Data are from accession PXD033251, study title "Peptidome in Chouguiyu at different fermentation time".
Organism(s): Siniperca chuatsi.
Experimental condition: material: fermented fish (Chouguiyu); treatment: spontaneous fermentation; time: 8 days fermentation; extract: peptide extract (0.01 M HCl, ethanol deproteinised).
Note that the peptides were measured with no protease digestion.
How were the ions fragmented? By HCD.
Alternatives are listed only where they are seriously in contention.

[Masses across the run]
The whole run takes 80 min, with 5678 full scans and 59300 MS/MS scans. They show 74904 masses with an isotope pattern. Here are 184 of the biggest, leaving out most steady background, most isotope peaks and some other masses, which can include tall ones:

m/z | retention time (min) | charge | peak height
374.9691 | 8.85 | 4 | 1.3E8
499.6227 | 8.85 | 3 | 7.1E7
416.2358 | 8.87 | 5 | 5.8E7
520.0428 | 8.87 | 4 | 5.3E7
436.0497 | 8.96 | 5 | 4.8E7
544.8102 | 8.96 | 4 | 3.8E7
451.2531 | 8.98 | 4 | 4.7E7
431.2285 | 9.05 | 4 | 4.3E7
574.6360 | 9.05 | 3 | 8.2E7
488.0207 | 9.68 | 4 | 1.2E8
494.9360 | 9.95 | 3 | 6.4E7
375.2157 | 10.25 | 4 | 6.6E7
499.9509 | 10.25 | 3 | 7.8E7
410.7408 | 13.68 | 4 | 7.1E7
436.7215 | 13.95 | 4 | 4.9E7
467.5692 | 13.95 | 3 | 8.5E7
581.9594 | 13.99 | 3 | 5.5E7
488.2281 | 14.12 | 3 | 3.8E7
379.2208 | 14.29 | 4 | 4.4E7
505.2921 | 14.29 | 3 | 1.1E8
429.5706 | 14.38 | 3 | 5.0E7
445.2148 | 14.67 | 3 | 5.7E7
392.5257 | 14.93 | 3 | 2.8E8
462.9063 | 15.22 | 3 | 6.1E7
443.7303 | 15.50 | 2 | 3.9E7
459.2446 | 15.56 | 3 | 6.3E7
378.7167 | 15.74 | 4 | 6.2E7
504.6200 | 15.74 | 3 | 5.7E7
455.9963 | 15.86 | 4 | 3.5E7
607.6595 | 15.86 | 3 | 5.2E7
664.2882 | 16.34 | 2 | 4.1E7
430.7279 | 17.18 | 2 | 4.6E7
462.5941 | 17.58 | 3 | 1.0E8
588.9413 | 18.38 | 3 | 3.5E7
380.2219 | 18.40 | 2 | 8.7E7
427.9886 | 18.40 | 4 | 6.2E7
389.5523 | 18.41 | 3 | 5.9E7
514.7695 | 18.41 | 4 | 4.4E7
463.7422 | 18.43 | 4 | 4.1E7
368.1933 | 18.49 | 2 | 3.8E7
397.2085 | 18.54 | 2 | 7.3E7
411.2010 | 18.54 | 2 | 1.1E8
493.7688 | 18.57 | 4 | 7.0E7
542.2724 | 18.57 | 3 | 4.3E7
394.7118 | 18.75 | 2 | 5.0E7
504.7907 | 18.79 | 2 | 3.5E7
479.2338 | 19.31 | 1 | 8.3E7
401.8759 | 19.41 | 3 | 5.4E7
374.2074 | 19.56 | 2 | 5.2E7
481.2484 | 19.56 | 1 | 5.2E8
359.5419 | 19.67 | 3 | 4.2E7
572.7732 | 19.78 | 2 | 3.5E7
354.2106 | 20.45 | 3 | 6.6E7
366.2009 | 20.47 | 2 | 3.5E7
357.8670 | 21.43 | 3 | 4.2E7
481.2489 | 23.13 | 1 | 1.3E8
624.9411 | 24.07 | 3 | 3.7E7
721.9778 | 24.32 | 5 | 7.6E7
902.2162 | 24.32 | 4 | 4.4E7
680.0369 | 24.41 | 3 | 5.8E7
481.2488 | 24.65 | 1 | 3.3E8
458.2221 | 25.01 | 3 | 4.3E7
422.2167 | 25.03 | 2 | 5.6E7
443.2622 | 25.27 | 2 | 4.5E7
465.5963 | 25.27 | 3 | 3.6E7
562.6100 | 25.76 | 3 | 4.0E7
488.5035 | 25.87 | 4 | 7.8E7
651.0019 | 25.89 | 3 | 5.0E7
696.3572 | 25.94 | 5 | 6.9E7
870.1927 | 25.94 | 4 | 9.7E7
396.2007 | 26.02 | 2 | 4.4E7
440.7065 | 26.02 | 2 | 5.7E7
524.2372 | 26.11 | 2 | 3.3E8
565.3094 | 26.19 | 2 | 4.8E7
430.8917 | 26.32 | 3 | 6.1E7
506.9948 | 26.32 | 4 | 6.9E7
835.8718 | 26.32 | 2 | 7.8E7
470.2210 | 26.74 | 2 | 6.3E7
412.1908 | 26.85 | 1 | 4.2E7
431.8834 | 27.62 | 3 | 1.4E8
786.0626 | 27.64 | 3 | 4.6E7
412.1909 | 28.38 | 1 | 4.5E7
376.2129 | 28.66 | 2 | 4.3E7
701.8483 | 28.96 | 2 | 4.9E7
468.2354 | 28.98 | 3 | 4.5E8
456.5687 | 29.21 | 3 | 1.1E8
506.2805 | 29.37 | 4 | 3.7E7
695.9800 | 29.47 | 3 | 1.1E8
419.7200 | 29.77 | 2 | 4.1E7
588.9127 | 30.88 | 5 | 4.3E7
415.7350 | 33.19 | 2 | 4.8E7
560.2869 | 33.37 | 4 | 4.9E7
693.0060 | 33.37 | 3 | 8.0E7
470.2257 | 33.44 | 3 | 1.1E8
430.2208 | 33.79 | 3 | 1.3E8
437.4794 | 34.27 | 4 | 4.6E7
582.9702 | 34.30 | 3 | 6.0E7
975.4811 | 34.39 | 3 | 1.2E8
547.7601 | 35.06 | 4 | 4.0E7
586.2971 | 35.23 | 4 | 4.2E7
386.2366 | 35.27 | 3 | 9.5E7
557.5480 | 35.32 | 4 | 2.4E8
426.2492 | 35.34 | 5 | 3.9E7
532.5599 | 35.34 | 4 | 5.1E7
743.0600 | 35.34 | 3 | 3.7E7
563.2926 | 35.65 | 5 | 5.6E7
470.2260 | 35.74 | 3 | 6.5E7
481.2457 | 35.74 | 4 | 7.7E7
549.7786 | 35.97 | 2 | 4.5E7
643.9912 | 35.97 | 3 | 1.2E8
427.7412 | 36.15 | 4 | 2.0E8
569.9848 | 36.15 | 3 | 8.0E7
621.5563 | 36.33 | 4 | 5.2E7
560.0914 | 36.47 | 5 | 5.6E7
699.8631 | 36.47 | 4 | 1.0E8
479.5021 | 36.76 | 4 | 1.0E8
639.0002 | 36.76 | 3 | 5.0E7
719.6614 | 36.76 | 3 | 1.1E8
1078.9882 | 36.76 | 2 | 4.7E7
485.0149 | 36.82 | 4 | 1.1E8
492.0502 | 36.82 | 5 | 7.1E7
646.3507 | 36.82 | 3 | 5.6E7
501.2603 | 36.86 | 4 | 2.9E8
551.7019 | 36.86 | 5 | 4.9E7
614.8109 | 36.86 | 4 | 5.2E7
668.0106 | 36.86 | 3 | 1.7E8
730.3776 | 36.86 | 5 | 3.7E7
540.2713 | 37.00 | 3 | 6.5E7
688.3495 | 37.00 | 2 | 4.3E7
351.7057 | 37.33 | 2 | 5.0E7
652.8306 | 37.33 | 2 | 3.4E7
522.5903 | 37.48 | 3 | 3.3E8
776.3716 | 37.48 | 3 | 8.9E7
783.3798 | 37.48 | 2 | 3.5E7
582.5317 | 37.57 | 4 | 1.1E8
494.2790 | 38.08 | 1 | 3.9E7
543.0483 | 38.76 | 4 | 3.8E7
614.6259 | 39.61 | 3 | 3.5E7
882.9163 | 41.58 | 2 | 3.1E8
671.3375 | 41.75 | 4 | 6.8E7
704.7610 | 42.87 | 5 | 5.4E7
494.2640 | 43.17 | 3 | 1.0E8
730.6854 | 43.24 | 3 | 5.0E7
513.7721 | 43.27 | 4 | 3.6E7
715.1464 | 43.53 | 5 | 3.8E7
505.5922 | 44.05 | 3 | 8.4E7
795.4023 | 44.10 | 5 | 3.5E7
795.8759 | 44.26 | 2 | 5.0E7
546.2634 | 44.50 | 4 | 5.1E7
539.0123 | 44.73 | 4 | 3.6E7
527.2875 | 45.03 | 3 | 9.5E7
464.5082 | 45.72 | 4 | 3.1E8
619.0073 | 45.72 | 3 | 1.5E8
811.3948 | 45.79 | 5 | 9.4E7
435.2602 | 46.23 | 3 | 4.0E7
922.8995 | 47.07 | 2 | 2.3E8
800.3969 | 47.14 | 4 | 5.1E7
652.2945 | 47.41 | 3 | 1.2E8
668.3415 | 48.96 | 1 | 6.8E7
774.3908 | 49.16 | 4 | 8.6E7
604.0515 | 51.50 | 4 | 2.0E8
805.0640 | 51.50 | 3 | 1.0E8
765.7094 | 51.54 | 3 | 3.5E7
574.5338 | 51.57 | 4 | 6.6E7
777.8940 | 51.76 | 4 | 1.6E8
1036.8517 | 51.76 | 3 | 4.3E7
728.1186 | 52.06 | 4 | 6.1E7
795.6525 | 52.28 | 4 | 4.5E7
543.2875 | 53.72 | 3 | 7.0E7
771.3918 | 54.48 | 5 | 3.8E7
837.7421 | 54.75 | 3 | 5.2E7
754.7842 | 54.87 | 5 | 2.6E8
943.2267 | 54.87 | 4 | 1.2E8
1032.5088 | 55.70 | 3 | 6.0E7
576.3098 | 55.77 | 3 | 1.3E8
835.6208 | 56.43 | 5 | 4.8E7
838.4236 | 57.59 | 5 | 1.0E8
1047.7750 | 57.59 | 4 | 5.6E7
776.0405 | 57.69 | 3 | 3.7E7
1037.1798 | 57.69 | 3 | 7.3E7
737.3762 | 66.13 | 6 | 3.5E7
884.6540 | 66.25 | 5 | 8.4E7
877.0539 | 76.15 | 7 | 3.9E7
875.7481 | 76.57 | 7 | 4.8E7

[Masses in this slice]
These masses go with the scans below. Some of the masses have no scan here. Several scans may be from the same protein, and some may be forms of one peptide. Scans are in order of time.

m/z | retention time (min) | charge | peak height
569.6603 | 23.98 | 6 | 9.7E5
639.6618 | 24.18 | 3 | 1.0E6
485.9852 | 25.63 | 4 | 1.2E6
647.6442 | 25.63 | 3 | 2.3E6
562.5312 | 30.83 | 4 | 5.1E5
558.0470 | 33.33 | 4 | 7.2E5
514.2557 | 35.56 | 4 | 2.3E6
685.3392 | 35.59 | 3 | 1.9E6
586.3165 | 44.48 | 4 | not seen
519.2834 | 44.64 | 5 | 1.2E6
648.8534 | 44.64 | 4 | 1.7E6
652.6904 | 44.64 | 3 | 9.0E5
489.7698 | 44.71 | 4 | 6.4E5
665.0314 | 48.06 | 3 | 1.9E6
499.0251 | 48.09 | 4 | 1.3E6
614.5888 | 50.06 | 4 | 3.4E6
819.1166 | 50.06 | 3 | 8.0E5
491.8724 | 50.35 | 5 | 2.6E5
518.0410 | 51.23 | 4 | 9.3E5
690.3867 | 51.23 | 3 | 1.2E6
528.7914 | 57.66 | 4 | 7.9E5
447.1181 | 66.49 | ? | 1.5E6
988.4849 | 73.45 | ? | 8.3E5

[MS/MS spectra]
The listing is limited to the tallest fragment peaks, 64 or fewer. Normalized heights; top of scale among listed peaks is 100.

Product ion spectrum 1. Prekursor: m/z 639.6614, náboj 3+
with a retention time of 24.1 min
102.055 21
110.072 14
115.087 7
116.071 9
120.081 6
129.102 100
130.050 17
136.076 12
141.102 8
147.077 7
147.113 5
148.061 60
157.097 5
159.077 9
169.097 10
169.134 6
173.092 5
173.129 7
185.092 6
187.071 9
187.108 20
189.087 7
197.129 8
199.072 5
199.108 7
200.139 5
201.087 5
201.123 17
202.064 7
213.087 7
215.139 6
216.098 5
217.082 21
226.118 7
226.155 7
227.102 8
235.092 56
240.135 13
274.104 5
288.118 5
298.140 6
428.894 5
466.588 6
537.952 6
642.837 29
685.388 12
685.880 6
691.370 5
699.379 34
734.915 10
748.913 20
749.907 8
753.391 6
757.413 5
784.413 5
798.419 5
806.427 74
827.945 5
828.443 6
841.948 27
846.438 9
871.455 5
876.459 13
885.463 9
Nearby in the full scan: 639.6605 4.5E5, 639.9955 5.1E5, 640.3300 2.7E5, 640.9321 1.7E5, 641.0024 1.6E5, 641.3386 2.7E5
Candidate: TERGRKVAEQELVDASE (prob. 0.90)
Protein: Fast skeletal muscle myosin heavy chain isoform 3 (G0YU50, Siniperca chuatsi)
Matched peaks:
immonium E 102.06
y1-H2O 130.05
y1 148.06
internal AS 159.08
internal AE-CO 173.09
internal DA 187.07
internal AE 201.09
b2-H2O 213.09
y2-H2O 217.08
y2 235.09
internal DAS 274.10
y3-H2O 288.12
b11^2+ 642.84
b12^2+ 699.38
b13^2+ 748.91
b14^2+ 806.43
b15^2+ 841.95
b16-H2O^2+ 876.46
b16^2+ 885.46

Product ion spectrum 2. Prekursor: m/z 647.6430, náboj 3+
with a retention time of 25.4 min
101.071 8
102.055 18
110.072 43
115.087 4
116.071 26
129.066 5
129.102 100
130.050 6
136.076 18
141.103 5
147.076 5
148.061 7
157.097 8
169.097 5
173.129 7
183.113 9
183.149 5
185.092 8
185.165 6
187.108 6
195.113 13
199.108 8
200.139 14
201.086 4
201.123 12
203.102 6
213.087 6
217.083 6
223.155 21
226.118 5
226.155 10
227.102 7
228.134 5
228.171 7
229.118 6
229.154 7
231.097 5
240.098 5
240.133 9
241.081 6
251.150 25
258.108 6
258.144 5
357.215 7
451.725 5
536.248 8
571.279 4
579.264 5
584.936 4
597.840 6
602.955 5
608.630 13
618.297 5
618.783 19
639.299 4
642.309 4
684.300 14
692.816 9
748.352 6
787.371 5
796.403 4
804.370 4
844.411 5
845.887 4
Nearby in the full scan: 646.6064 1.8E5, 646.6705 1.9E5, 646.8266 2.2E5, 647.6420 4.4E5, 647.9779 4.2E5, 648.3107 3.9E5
Candidate: HLDDAVRGQEDMKEQVA (prob. 0.90)
Protein: Fast skeletal muscle myosin heavy chain isoform 3 (G0YU50, Siniperca chuatsi)
Matched peaks:
immonium Q 101.07
immonium E 102.06
immonium H 110.07
a2 223.16
b2 251.15
b11^2+ 618.78
b12^2+ 684.30
b13^2+ 748.35
y15^2+ 845.89

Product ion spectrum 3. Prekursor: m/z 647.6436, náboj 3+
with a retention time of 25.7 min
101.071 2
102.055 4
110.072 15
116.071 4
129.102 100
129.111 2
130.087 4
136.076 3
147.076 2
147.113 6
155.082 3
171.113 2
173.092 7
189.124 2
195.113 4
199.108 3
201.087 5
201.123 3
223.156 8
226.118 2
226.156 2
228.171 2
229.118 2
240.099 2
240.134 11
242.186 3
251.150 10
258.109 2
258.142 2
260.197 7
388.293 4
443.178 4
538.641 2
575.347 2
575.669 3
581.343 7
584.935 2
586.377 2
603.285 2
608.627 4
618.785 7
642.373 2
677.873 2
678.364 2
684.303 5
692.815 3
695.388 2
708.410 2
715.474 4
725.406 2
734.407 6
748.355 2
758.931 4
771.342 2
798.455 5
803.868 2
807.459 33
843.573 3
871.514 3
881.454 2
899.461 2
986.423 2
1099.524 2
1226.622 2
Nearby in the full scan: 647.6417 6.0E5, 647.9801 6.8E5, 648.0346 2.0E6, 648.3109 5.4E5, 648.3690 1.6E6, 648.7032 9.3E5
The same precursor as scan 2 and at about the same time. The peaks in common include that scan's b2, b11^2+, b12^2+ and b13^2+.
Candidate: HLDDAVRGQEDMKEQVA (prob. 0.90)
Protein: Fast skeletal muscle myosin heavy chain isoform 3 (G0YU50, Siniperca chuatsi)
Matched peaks:
immonium Q 101.07
immonium E 102.06
immonium H 110.07
y2-H2O 171.11
y2 189.12
a2 223.16
b2 251.15
b11^2+ 618.79
b12^2+ 684.30
b13^2+ 748.36
b14-H2O^2+ 803.87

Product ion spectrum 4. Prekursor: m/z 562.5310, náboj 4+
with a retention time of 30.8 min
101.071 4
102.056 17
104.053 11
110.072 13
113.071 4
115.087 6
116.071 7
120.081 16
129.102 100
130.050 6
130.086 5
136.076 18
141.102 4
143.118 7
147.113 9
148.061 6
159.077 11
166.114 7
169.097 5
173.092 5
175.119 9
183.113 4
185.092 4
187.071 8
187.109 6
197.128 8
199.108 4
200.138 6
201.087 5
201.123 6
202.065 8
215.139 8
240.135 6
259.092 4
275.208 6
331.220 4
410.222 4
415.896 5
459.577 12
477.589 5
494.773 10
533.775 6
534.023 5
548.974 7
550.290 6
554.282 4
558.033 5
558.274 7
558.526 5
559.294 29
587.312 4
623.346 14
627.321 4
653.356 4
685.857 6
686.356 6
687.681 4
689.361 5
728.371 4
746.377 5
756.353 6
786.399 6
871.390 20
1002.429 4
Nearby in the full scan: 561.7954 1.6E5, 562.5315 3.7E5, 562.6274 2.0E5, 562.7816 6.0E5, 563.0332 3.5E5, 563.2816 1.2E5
Candidate: DAVRGQEDMKEQVAMVERR (prob. 0.99)
Protein: Fast skeletal muscle myosin heavy chain isoform 3 (G0YU50, Siniperca chuatsi)
Matched peaks:
immonium Q 101.07
immonium E 102.06
immonium M 104.05
a2 159.08
y2^2+ 166.11
y1 175.12
b2 187.07
y2 331.22
y10^3+ 415.90
y11^3+ 459.58
y8^2+ 494.77
y18^4+ 533.78
y18^4+ isotope 534.02
y9-H2O^2+ 550.29
precursor-NH3^4+ 558.27
precursor-NH3^4+ isotope 558.53
y9^2+ 559.29
y10^2+ 623.35
b6 627.32
y17^3+ 687.68
y12^2+ 746.38
b8 871.39
b9 1002.43

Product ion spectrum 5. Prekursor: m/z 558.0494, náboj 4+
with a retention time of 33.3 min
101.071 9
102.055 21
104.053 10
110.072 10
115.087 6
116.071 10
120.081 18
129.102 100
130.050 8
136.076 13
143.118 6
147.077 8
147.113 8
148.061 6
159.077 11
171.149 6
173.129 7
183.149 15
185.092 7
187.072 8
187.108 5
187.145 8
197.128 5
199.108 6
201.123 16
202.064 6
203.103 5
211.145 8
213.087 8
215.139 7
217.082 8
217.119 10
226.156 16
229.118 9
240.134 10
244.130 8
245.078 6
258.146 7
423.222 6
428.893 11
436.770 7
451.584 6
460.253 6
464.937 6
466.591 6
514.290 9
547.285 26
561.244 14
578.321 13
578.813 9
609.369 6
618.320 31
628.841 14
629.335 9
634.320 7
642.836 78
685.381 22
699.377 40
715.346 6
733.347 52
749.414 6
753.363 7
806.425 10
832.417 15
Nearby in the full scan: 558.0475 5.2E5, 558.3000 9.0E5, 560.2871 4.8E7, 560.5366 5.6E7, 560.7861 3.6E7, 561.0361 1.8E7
Compared with scan 1, this peptide measures about 312.21 Da heavier. The peaks in common include that scan's b11^2+, b12^2+ and b14^2+. Moved by the same mass: that scan's y2 to 547.29 (y5 here).
Candidate: TERGRKVAEQELVDASERVG (prob. 0.90)
Protein: Fast skeletal muscle myosin heavy chain isoform 3 (G0YU50, Siniperca chuatsi)
Matched peaks:
immonium Q 101.07
immonium E 102.06
a2 203.10
b2-H2O 213.09
b11^3+ 428.89
y4 460.25
b12^3+ 466.59
b9^2+ 514.29
y5 547.29
b10^2+ 578.32
y6 618.32
b11-NH3^2+ 634.32
b11^2+ 642.84
b12^2+ 699.38
y7-H2O 715.35
y7 733.35
b14^2+ 806.43
y8 832.42

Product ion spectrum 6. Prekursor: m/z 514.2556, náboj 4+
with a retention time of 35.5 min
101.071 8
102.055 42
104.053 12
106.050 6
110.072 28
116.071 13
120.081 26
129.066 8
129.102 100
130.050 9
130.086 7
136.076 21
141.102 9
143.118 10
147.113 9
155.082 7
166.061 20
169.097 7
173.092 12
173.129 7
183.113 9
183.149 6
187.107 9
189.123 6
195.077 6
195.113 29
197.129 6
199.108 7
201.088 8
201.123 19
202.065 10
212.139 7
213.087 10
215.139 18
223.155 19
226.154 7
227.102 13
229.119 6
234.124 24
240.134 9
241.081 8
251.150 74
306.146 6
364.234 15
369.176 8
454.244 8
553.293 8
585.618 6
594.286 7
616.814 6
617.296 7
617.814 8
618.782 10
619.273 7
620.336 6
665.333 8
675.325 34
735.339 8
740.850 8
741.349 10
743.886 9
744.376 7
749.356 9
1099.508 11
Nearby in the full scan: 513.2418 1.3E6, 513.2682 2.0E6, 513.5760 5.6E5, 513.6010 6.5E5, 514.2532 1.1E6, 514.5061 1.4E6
Compared with scan 3, this peptide measures about 113.08 Da heavier. The peaks in common include scan 3's y2. Shifted by that mass, divided by the ion's charge: scan 3's b2 to 364.23 (b3 here), b11^2+ to 675.33 (b12^2+ here), b12^2+ to 740.85 (b13^2+ here).
Candidate: LHLDDAVRGQEDMKEQVA (prob. 0.99)
Protein: Fast skeletal muscle myosin heavy chain isoform 3 (G0YU50, Siniperca chuatsi)
Matched peaks:
immonium Q 101.07
immonium E 102.06
immonium M 104.05
immonium H 110.07
y2 189.12
a2 223.16
b4^2+ 240.13
b2 251.15
b3 364.23
b10^2+ 553.29
b5 594.29
b11^2+ 617.81
b6 665.33
b12^2+ 675.33
b13^2+ 740.85
b13^2+ isotope 741.35

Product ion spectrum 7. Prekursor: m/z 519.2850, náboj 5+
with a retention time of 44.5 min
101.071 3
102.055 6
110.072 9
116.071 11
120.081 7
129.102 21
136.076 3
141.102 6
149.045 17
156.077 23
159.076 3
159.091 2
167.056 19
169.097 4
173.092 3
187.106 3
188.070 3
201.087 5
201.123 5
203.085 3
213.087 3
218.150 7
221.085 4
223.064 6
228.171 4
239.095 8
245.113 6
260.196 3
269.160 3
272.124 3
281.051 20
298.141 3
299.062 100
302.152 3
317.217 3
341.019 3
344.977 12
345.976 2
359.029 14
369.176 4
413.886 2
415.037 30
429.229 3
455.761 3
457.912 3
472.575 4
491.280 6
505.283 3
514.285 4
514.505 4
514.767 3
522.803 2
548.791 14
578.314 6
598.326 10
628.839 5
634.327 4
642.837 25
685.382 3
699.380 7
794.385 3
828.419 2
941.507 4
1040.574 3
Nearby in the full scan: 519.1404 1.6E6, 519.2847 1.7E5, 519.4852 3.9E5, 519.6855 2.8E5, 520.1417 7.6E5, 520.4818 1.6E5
Compared with scan 5, the neutral mass is about 363.22 Da heavier. The peaks in common include scan 5's b9^2+, b10^2+, b11^2+ and b12^2+.
Candidate: TERGRKVAEQELVDASERVGLLH (prob. 0.90)
Protein: Fast skeletal muscle myosin heavy chain isoform 3 (G0YU50, Siniperca chuatsi)
Matched peaks:
immonium Q 101.07
immonium E 102.06
immonium H 110.07
y1 156.08
b2-H2O 213.09
y2 269.16
y8^2+ 455.76
y9^2+ 491.28
b9-H2O^2+ 505.28
b9^2+ 514.29
y10^2+ 548.79
b10^2+ 578.31
y11^2+ 598.33
b11-NH3^2+ 634.33
b11^2+ 642.84
b12^2+ 699.38

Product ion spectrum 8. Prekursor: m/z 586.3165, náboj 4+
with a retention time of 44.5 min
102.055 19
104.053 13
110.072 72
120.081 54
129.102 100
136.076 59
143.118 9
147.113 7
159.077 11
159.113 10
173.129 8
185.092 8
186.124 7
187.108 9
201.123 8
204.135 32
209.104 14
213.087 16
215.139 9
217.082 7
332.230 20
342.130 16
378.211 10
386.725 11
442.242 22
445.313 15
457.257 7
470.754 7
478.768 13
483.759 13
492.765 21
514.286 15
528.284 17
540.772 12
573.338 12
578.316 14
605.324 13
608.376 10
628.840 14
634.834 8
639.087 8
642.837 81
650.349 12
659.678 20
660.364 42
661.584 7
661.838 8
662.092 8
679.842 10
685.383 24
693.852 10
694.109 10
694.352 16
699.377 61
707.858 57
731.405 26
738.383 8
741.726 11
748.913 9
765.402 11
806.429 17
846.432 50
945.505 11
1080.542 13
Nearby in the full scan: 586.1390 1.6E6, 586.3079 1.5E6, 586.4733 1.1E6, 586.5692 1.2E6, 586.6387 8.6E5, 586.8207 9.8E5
Relative to scan 5, this peptide measures about 113.07 Da heavier. Recurring here: that scan's b9^2+, b10^2+, b11^2+, b12^2+ and b14^2+. Moved by the same mass: scan 5's y5 to 660.36 (y6 here), y6 to 731.41 (y7 here), y7 to 846.43 (y8 here), y8 to 945.51 (y9 here).
Candidate: TERGRKVAEQELVDASERVGL (prob. 0.90)
Protein: Fast skeletal muscle myosin heavy chain isoform 3 (G0YU50, Siniperca chuatsi)
Matched peaks:
immonium E 102.06
b2-H2O 213.09
internal ERVG 442.24
b9^2+ 514.29
y5 573.34
b10^2+ 578.32
b11^2+ 642.84
y6 660.36
b12^2+ 699.38
y7 731.41
b13^2+ 748.91
b14^2+ 806.43
y8 846.43
y9 945.51

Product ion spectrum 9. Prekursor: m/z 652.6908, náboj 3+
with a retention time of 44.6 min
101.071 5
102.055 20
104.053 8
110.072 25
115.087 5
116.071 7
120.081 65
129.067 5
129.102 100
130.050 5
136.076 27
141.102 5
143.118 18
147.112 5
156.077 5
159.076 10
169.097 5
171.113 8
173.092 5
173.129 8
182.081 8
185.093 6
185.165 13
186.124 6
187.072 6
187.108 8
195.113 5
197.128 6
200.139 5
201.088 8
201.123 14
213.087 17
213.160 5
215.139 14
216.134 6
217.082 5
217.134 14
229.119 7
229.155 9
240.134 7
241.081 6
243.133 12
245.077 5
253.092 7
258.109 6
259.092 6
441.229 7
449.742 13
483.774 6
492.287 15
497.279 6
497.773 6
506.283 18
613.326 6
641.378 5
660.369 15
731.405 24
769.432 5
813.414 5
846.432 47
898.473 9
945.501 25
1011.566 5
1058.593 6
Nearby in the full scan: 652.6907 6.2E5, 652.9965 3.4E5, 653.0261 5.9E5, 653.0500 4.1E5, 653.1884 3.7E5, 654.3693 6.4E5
Relative to scan 8, the neutral mass is about 386.19 Da lighter. Recurring here: scan 8's y6, y7, y8 and y9. Shifted by that mass, divided by the ion's charge: scan 8's b11^2+ to 449.74 (b8^2+ here), b12^2+ to 506.28 (b9^2+ here), b14^2+ to 613.33 (b11^2+ here).
Candidate: GRKVAEQELVDASERVGL (prob. 0.90)
Protein: Fast skeletal muscle myosin heavy chain isoform 3 (G0YU50, Siniperca chuatsi)
Matched peaks:
immonium Q 101.07
immonium E 102.06
y2-H2O 171.11
b8-NH3^2+ 441.23
b8^2+ 449.74
b9-H2O^2+ 497.28
b9-NH3^2+ 497.77
b9^2+ 506.28
b11^2+ 613.33
b6 641.38
y6 660.37
y7 731.41
b7 769.43
y8 846.43
b8 898.47
y9 945.50
b9 1011.57
y10 1058.59

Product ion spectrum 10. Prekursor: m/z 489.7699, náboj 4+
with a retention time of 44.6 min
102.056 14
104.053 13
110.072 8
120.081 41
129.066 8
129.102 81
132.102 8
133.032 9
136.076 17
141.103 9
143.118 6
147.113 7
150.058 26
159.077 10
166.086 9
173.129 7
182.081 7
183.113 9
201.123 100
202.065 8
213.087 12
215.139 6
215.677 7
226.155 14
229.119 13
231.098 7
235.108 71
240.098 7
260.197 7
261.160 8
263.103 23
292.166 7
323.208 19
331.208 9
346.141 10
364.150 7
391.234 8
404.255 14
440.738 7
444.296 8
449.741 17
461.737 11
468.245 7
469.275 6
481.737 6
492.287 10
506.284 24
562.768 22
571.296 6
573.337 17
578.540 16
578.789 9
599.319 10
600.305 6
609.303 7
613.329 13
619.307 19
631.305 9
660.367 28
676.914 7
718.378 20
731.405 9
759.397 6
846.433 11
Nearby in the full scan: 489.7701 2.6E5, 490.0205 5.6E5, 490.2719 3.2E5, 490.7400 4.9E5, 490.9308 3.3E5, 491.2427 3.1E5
Same neutral mass as scan 9, in a different charge state and at about the same time. The peaks in common include scan 9's b8^2+, b9^2+, b11^2+, y6, y7 and y8.
Candidate: GRKVAEQELVDASERVGL (prob. 0.90)
Protein: Fast skeletal muscle myosin heavy chain isoform 3 (G0YU50, Siniperca chuatsi)
Matched peaks:
immonium E 102.06
y1 132.10
b8-H2O^2+ 440.74
y4 444.30
b8^2+ 449.74
b9^2+ 506.28
y5 573.34
b11^2+ 613.33
y6 660.37
y7 731.41
y8 846.43

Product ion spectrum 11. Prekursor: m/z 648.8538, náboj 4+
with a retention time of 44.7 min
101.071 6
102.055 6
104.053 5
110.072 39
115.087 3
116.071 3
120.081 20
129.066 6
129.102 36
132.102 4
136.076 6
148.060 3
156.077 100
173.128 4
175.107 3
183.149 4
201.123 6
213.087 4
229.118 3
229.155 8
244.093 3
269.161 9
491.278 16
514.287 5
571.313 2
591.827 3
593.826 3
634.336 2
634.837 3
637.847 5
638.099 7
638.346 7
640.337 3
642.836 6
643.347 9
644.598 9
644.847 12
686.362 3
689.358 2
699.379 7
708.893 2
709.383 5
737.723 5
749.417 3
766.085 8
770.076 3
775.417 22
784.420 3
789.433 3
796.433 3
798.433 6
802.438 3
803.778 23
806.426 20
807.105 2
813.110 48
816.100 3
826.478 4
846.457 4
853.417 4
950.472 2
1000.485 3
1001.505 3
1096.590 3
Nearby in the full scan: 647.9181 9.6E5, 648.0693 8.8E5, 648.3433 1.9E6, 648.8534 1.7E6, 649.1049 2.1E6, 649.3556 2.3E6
Same neutral mass as scan 7, in a different charge state and at about the same time. The peaks in common include that scan's b9^2+, b11^2+, b12^2+, y1, y2 and y9^2+.
Candidate: TERGRKVAEQELVDASERVGLLH (prob. 0.90)
Protein: Fast skeletal muscle myosin heavy chain isoform 3 (G0YU50, Siniperca chuatsi)
Matched peaks:
immonium Q 101.07
immonium E 102.06
immonium H 110.07
y1 156.08
b2-H2O 213.09
y2 269.16
y9^2+ 491.28
b9^2+ 514.29
b11^2+ 642.84
precursor-NH3^4+ 644.60
precursor-NH3^4+ isotope 644.85
b12^2+ 699.38
b20^3+ 737.72
b21^3+ 775.42
b14^2+ 806.43
b22^3+ 813.11

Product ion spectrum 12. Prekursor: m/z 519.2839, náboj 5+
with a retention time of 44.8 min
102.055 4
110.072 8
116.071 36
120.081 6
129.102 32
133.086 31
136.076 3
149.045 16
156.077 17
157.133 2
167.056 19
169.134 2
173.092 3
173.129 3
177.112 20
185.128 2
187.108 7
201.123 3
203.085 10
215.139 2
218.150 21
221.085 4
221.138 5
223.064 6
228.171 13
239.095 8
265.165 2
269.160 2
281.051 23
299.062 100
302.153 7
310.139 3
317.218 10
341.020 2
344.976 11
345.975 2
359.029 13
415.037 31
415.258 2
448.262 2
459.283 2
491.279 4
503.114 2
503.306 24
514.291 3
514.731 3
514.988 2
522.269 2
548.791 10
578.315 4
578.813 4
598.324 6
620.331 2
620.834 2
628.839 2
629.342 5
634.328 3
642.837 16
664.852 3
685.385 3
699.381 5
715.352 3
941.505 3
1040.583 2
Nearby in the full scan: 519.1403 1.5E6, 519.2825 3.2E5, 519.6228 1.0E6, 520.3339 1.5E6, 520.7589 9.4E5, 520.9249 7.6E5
The same neutral mass as scan 11, in a different charge state and at about the same time. The peaks in common include that scan's b9^2+, b11^2+, b12^2+, y1, y2 and y9^2+.
Candidate: TERGRKVAEQELVDASERVGLLH (prob. 0.90)
Protein: Fast skeletal muscle myosin heavy chain isoform 3 (G0YU50, Siniperca chuatsi)
Matched peaks:
immonium E 102.06
immonium H 110.07
y1 156.08
y2 269.16
y9^2+ 491.28
b9^2+ 514.29
y10^2+ 548.79
b10^2+ 578.32
b10^2+ isotope 578.81
y11^2+ 598.32
b11-NH3^2+ 634.33
b11^2+ 642.84
b12^2+ 699.38

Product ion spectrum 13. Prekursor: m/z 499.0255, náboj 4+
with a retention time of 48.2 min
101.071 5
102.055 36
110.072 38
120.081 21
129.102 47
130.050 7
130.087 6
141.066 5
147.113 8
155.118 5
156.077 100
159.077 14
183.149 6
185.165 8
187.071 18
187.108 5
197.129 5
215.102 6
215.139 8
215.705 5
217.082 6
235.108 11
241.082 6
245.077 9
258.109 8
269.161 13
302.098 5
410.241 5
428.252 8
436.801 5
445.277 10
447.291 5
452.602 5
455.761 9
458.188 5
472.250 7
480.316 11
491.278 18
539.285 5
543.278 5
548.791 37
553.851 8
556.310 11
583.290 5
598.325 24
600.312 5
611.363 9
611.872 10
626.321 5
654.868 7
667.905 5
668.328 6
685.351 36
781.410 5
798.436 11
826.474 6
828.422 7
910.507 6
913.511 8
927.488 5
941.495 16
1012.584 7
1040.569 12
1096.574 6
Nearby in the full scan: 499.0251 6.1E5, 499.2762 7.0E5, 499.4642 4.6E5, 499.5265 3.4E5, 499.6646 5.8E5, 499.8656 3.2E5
Relative to scan 12, this peptide measures about 599.31 Da lighter. Recurring here: scan 12's y1, y2, y9^2+, y10^2+ and y11^2+.
Candidate: KVAEQELVDASERVGLLH (prob. 0.99)
Protein: Fast skeletal muscle myosin heavy chain isoform 3 (G0YU50, Siniperca chuatsi)
Matched peaks:
immonium Q 101.07
immonium E 102.06
immonium H 110.07
internal AS-H2O 141.07
y1 156.08
internal AS 159.08
internal DA 187.07
internal VD-CO 187.11
internal VD 215.10
internal SE 217.08
internal EQ 258.11
y2 269.16
b4-H2O 410.24
b4 428.25
y8^2+ 455.76
internal AEQE 458.19
internal SERV 472.25
y9^2+ 491.28
b5-NH3 539.29
y10^2+ 548.79
b5 556.31
y11^2+ 598.33
y12^2+ 654.87
b6-NH3 668.33
b6 685.35
b7-NH3 781.41
b7 798.44
y8 910.51
y10 1096.57

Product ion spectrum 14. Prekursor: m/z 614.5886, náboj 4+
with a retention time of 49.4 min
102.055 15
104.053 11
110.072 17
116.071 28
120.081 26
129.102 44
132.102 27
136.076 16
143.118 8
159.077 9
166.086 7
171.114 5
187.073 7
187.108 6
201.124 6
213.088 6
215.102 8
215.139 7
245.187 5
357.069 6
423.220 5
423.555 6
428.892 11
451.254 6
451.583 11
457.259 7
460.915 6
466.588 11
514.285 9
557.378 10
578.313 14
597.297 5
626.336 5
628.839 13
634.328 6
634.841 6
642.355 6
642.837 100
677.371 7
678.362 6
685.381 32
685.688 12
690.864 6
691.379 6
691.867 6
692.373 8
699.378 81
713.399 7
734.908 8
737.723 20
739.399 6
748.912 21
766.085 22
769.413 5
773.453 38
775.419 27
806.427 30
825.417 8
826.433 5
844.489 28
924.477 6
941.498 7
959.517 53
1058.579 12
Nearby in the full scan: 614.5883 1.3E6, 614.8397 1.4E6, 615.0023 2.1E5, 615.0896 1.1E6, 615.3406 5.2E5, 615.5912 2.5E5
Relative to scan 8, the neutral mass is about 113.09 Da heavier. Recurring here: scan 8's b9^2+, b10^2+, b11^2+, b12^2+, b13^2+ and b14^2+. Moved by the same mass: scan 8's y6 to 773.45 (y7 here), y7 to 844.49 (y8 here), y8 to 959.52 (y9 here), y9 to 1058.58 (y10 here).
Candidate: TERGRKVAEQELVDASERVGLL (prob. 0.99)
Protein: Fast skeletal muscle myosin heavy chain isoform 3 (G0YU50, Siniperca chuatsi)
Matched peaks:
immonium E 102.06
y1 132.10
internal VA-CO 143.12
internal AS 159.08
internal VA 171.11
internal DA 187.07
internal VD-CO 187.11
b2-H2O 213.09
internal VD 215.10
y2 245.19
b11^3+ 428.89
b12^3+ 466.59
b9^2+ 514.29
y5 557.38
b10^2+ 578.31
b11-NH3^2+ 634.33
b11^2+ 642.84
b18^3+ 685.69
b12-NH3^2+ 690.86
b12^2+ 699.38
b20^3+ 737.72
b13^2+ 748.91
y7 773.45
b21^3+ 775.42
b14^2+ 806.43
y8 844.49
y9-H2O 941.50
y9 959.52
y10 1058.58

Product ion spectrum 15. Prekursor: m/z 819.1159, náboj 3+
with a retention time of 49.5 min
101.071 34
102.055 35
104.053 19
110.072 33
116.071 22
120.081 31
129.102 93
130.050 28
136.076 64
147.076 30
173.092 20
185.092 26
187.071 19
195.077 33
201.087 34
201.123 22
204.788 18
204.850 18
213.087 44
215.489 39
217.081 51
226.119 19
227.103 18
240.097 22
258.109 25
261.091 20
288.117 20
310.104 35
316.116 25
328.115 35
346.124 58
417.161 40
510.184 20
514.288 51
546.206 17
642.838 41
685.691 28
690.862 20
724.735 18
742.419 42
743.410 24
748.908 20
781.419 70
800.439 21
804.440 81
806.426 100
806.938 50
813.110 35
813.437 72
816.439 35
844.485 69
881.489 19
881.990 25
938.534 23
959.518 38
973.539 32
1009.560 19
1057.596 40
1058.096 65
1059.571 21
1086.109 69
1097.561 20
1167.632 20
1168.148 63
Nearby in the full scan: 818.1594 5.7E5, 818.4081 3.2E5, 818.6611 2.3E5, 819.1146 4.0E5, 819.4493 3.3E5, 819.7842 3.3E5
The same neutral mass as scan 14, in a different charge state and at about the same time. Recurring here: scan 14's b9^2+, b11^2+, b13^2+, b14^2+, y8 and y9.
Candidate: TERGRKVAEQELVDASERVGLL (prob. 0.60)
Protein: Fast skeletal muscle myosin heavy chain isoform 3 (G0YU50, Siniperca chuatsi), if the peptide is right
Matched peaks:
immonium Q 101.07
immonium E 102.06
b2-H2O 213.09
internal ASE 288.12
b9^2+ 514.29
b11^2+ 642.84
b12-NH3^2+ 690.86
y20^3+ 742.42
b13^2+ 748.91
b14^2+ 806.43
precursor-H2O^3+ 813.11
precursor-NH3^3+ 813.44
y8 844.49
b8-NH3 881.49
y9 959.52
b9-H2O 1009.56
b20-NH3^2+ 1097.56

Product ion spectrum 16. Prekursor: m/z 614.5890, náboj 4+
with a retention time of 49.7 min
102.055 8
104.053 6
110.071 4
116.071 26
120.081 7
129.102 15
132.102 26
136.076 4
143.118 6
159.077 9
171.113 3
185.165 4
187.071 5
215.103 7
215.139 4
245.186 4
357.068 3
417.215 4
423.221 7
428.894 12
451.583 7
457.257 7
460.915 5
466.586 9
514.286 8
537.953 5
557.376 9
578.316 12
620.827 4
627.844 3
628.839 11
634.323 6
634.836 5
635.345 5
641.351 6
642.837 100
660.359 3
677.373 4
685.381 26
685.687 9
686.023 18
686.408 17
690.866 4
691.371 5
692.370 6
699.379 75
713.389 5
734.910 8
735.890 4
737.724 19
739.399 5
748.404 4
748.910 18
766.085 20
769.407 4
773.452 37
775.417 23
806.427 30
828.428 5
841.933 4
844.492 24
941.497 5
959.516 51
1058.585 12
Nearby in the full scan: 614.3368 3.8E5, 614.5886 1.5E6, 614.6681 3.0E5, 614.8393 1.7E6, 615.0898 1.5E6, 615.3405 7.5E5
The same precursor as scan 14 and at about the same time. Shared peaks include scan 14's b21^3+, y1, y2, y5, y7, y8, y9 and y10.
Candidate: TERGRKVAEQELVDASERVGLL (prob. 0.99)
Protein: Fast skeletal muscle myosin heavy chain isoform 3 (G0YU50, Siniperca chuatsi)
Matched peaks:
immonium E 102.06
y1 132.10
internal VA-CO 143.12
internal AS 159.08
internal VA 171.11
internal DA 187.07
internal VD 215.10
y2 245.19
b11^3+ 428.89
b12^3+ 466.59
b9^2+ 514.29
b14^3+ 537.95
y5 557.38
b10^2+ 578.32
b11-NH3^2+ 634.32
b11^2+ 642.84
b18^3+ 685.69
b18^3+ isotope 686.02
b12-NH3^2+ 690.87
b12-NH3^2+ isotope 691.37
b12^2+ 699.38
b20^3+ 737.72
b13^2+ 748.91
y7 773.45
b21^3+ 775.42
b14^2+ 806.43
y8 844.49
y9-H2O 941.50
y9 959.52
y10 1058.59

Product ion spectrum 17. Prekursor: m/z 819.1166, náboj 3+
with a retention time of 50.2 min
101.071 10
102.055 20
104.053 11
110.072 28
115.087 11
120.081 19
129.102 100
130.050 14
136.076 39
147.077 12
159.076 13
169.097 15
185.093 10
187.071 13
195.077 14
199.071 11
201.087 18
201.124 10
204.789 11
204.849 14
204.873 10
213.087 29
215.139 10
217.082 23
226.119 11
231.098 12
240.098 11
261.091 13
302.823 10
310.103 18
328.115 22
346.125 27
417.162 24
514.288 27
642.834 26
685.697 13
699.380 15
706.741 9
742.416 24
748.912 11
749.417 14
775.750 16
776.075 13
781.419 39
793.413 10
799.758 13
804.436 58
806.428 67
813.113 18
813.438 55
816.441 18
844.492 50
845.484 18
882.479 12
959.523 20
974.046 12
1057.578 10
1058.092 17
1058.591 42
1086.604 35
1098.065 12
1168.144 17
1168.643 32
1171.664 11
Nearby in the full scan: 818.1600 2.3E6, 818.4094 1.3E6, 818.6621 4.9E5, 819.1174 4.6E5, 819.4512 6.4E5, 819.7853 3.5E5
The same neutral mass as scan 16, at another charge and at about the same time. Shared peaks include that scan's b9^2+, b11^2+, b12^2+, b13^2+, b14^2+, y8, y9 and y10.
Candidate: TERGRKVAEQELVDASERVGLL (prob. 0.90)
Protein: Fast skeletal muscle myosin heavy chain isoform 3 (G0YU50, Siniperca chuatsi)
Matched peaks:
immonium Q 101.07
immonium E 102.06
b2-H2O 213.09
b2 231.10
b9^2+ 514.29
b11^2+ 642.83
b12^2+ 699.38
y20^3+ 742.42
b13^2+ 748.91
b13^2+ isotope 749.42
b14^2+ 806.43
precursor-H2O^3+ 813.11
precursor-NH3^3+ 813.44
y8 844.49
y9 959.52
y10 1058.59
y21-H2O^2+ 1168.64
y11 1171.66

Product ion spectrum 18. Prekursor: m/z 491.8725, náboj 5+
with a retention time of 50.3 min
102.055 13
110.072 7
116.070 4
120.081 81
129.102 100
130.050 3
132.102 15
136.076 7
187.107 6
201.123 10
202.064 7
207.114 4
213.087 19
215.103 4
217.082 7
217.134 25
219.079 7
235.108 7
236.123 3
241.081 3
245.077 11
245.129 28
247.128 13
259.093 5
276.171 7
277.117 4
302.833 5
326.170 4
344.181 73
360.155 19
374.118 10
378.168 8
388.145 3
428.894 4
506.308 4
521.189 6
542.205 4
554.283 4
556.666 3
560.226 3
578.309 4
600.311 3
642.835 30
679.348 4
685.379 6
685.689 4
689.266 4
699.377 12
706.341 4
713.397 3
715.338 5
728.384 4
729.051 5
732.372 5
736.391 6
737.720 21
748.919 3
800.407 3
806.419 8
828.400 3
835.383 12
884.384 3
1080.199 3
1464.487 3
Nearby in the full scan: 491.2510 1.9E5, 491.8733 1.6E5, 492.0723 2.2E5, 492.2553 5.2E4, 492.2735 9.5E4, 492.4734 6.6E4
Same neutral mass as scan 16, in a different charge state. Shared peaks include scan 16's b11^2+, b11^3+, b12^2+, b13^2+, b14^2+, b18^3+, b20^3+ and y1.
Candidate: TERGRKVAEQELVDASERVGLL (prob. 0.90)
Protein: Fast skeletal muscle myosin heavy chain isoform 3 (G0YU50, Siniperca chuatsi)
Matched peaks:
immonium E 102.06
y1 132.10
b2-H2O 213.09
b11^3+ 428.89
b10^2+ 578.31
b5 600.31
b11^2+ 642.84
b18^3+ 685.69
b12^2+ 699.38
b20^3+ 737.72
b13^2+ 748.92
b14^2+ 806.42

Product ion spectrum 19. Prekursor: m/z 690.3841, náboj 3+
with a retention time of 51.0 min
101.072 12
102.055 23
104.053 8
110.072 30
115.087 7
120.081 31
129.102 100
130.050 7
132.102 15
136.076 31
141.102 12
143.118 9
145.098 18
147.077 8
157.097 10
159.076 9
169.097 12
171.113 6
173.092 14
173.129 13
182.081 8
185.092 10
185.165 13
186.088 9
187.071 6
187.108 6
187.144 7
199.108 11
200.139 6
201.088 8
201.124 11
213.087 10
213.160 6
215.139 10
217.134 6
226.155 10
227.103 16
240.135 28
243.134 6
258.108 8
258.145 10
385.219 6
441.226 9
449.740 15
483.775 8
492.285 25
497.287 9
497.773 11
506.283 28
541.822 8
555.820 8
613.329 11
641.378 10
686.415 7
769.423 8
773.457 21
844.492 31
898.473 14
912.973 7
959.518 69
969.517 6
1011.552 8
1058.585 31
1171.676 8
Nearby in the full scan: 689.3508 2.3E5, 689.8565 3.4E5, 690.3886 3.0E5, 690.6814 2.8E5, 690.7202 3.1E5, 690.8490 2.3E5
Relative to scan 9, this peptide measures about 113.08 Da heavier. Recurring here: that scan's b6, b7, b8, b8^2+, b9, b9^2+ and b11^2+. Shifted by that mass: scan 9's y6 to 773.46 (y7 here), y7 to 844.49 (y8 here), y8 to 959.52 (y9 here), y9 to 1058.59 (y10 here), y10 to 1171.68 (y11 here).
Candidate: GRKVAEQELVDASERVGLL (prob. 0.99)
Protein: Fast skeletal muscle myosin heavy chain isoform 3 (G0YU50, Siniperca chuatsi)
Matched peaks:
immonium Q 101.07
immonium E 102.06
y1 132.10
b7^2+ 385.22
b8-NH3^2+ 441.23
b8^2+ 449.74
b9-H2O^2+ 497.29
b9-NH3^2+ 497.77
b9^2+ 506.28
b10^2+ 555.82
b11^2+ 613.33
b6 641.38
y6 686.42
b7 769.42
y7 773.46
y8 844.49
b8 898.47
b17^2+ 912.97
y9 959.52
b18^2+ 969.52
b9 1011.55
y10 1058.59
y11 1171.68

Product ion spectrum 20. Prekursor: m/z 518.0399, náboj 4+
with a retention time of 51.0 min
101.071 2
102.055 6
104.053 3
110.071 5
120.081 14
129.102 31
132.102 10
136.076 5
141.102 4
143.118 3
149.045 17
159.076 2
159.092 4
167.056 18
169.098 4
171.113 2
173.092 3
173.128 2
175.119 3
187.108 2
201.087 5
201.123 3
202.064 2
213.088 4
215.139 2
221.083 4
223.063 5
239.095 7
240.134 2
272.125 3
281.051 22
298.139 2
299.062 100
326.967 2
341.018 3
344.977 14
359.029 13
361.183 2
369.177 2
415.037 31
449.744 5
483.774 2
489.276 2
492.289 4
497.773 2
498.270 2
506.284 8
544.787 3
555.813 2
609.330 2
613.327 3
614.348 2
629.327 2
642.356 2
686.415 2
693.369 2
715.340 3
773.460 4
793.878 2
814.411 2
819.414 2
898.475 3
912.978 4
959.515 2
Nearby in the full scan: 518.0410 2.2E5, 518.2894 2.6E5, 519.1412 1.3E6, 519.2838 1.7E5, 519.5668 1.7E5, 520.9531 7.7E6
The same neutral mass as scan 19, at another charge and at about the same time. Shared peaks include scan 19's b9^2+, b10^2+, b11^2+, b17^2+, y1, y6, y7 and y9.
Candidate: GRKVAEQELVDASERVGLL (prob. 0.90)
Protein: Fast skeletal muscle myosin heavy chain isoform 3 (G0YU50, Siniperca chuatsi)
Matched peaks:
immonium Q 101.07
immonium E 102.06
y1 132.10
b8^2+ 449.74
b9-NH3^2+ 497.77
b9-NH3^2+ isotope 498.27
b9^2+ 506.28
b10^2+ 555.81
b11^2+ 613.33
y12-NH3^2+ 642.36
y6 686.42
y7 773.46
b8 898.48
b17^2+ 912.98
y9 959.52

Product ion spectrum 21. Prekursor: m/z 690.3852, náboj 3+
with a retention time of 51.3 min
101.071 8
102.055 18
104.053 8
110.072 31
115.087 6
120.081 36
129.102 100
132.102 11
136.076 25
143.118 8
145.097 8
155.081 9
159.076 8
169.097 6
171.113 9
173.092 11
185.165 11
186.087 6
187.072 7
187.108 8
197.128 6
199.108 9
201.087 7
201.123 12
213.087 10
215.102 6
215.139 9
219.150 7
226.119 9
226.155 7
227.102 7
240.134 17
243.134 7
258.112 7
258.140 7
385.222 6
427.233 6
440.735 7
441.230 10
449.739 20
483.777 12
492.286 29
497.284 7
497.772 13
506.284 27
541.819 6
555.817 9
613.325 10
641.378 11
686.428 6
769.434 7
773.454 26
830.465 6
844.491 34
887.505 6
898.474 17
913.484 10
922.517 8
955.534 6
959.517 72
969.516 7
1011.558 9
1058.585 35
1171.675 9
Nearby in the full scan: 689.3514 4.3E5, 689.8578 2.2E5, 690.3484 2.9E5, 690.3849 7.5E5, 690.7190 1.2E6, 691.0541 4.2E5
Same neutral mass as scan 20, in a different charge state and at about the same time. Shared peaks include that scan's b8^2+, b9^2+, b10^2+, b11^2+, y1, y6, y7 and y9.
Candidate: GRKVAEQELVDASERVGLL (prob. 0.99)
Protein: Fast skeletal muscle myosin heavy chain isoform 3 (G0YU50, Siniperca chuatsi)
Matched peaks:
immonium Q 101.07
immonium E 102.06
y1 132.10
b7^2+ 385.22
b8-H2O^2+ 440.74
b8-NH3^2+ 441.23
b8^2+ 449.74
b9-H2O^2+ 497.28
b9-NH3^2+ 497.77
b9^2+ 506.28
b10^2+ 555.82
b11^2+ 613.33
b6 641.38
y6 686.43
b7 769.43
y7 773.45
y8 844.49
b8 898.47
y9 959.52
b18^2+ 969.52
b9 1011.56
y10 1058.59
y11 1171.68

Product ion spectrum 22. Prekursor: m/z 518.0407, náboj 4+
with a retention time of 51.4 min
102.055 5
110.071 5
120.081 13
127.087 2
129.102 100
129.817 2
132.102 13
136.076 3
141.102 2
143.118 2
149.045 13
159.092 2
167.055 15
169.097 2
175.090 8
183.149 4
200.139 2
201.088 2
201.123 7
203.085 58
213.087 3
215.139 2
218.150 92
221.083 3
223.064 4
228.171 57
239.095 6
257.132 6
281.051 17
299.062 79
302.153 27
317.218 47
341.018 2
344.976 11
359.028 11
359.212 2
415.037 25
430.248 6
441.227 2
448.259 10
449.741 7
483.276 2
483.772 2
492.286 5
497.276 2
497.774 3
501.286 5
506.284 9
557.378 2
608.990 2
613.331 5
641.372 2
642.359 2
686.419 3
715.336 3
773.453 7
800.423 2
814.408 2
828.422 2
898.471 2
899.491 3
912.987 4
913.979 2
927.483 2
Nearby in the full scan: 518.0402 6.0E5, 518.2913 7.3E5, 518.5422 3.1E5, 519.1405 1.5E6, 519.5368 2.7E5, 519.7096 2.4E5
Same neutral mass as scan 21, at another charge and at about the same time. Shared peaks include that scan's b6, b8, b8^2+, b9^2+, b11^2+, y1, y6 and y7.
Candidate: GRKVAEQELVDASERVGLL (prob. 0.90)
Protein: Fast skeletal muscle myosin heavy chain isoform 3 (G0YU50, Siniperca chuatsi)
Matched peaks:
immonium E 102.06
y1 132.10
b8-NH3^2+ 441.23
b8^2+ 449.74
b9-H2O^2+ 497.28
b9-NH3^2+ 497.77
b9^2+ 506.28
y5 557.38
b17^3+ 608.99
b11^2+ 613.33
b6 641.37
y6 686.42
y7 773.45
b8 898.47
b17^2+ 912.99

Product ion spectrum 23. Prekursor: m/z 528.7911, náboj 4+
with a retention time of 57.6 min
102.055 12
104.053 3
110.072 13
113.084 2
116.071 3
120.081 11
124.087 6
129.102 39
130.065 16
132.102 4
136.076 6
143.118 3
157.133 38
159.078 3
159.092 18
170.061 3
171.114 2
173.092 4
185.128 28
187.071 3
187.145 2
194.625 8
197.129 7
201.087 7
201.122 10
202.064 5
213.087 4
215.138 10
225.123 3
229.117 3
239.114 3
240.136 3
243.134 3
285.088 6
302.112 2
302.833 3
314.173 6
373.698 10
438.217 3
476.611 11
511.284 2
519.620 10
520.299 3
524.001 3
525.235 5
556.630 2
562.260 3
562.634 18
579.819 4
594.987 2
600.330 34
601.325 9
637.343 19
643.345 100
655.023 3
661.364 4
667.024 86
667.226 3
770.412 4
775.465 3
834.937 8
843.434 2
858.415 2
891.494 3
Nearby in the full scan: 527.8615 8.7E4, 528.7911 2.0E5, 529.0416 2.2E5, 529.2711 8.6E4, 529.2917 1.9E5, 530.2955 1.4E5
Candidate: LAEIEELRVALEQTERGR (prob. 0.95)
Protein: Fast skeletal muscle myosin heavy chain isoform 3 (G0YU50, Siniperca chuatsi)
Matched peaks:
immonium E 102.06
internal VA-CO 143.12
a2 157.13
internal VA 171.11
internal AE-CO 173.09
b2 185.13
y3^2+ 194.63
internal AE 201.09
internal EI-CO 215.14
internal EI-H2O 225.12
internal EI 243.13
b3 314.17
y6^2+ 373.70
y7^2+ 438.22
y12^3+ 476.61
y13^3+ 519.62
y14^3+ 562.63
y10^2+ 579.82
y15^3+ 600.33
y16^3+ 643.35
y17^3+ 667.02
y13-NH3^2+ 770.41
y14-NH3^2+ 834.94
y7-NH3 858.42
y15-NH3^2+ 891.49

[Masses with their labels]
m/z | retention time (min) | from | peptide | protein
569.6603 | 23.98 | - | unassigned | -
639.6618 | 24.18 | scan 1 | TERGRKVAEQELVDASE | Fast skeletal muscle myosin heavy chain isoform 3 (G0YU50)
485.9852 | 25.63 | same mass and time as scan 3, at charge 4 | HLDDAVRGQEDMKEQVA | Fast skeletal muscle myosin heavy chain isoform 3 (G0YU50)
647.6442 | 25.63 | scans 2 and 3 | HLDDAVRGQEDMKEQVA | Fast skeletal muscle myosin heavy chain isoform 3 (G0YU50)
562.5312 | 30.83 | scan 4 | DAVRGQEDMKEQVAMVERR | Fast skeletal muscle myosin heavy chain isoform 3 (G0YU50)
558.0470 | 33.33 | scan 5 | TERGRKVAEQELVDASERVG | Fast skeletal muscle myosin heavy chain isoform 3 (G0YU50)
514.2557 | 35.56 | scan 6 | LHLDDAVRGQEDMKEQVA | Fast skeletal muscle myosin heavy chain isoform 3 (G0YU50)
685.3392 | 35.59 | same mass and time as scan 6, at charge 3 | LHLDDAVRGQEDMKEQVA | Fast skeletal muscle myosin heavy chain isoform 3 (G0YU50)
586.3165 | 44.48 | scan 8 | TERGRKVAEQELVDASERVGL | Fast skeletal muscle myosin heavy chain isoform 3 (G0YU50)
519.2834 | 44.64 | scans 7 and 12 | TERGRKVAEQELVDASERVGLLH | Fast skeletal muscle myosin heavy chain isoform 3 (G0YU50)
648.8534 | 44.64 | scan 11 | TERGRKVAEQELVDASERVGLLH | Fast skeletal muscle myosin heavy chain isoform 3 (G0YU50)
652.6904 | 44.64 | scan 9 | GRKVAEQELVDASERVGL | Fast skeletal muscle myosin heavy chain isoform 3 (G0YU50)
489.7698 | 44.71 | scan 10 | GRKVAEQELVDASERVGL | Fast skeletal muscle myosin heavy chain isoform 3 (G0YU50)
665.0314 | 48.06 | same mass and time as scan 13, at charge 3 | KVAEQELVDASERVGLLH | Fast skeletal muscle myosin heavy chain isoform 3 (G0YU50)
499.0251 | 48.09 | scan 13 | KVAEQELVDASERVGLLH | Fast skeletal muscle myosin heavy chain isoform 3 (G0YU50)
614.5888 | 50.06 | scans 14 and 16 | TERGRKVAEQELVDASERVGLL | Fast skeletal muscle myosin heavy chain isoform 3 (G0YU50)
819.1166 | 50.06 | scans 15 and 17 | TERGRKVAEQELVDASERVGLL | Fast skeletal muscle myosin heavy chain isoform 3 (G0YU50)
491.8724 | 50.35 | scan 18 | TERGRKVAEQELVDASERVGLL | Fast skeletal muscle myosin heavy chain isoform 3 (G0YU50)
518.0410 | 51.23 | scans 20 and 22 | GRKVAEQELVDASERVGLL | Fast skeletal muscle myosin heavy chain isoform 3 (G0YU50)
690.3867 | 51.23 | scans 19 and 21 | GRKVAEQELVDASERVGLL | Fast skeletal muscle myosin heavy chain isoform 3 (G0YU50)
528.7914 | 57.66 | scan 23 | LAEIEELRVALEQTERGR | Fast skeletal muscle myosin heavy chain isoform 3 (G0YU50)
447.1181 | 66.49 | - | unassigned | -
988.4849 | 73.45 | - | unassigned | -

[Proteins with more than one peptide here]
- Scans 1, 2, 3, 4, 5, 6, 7, 8, 9, 10, 11, 12, 13, 14, 16, 17, 18, 19, 20, 21, 22 and 23: 12 peptides of Fast skeletal muscle myosin heavy chain isoform 3 (G0YU50, Siniperca chuatsi). These scans cover residues 1658-1680 and 1685-1720 of its 1937 residues. Scan 15 may belong here too.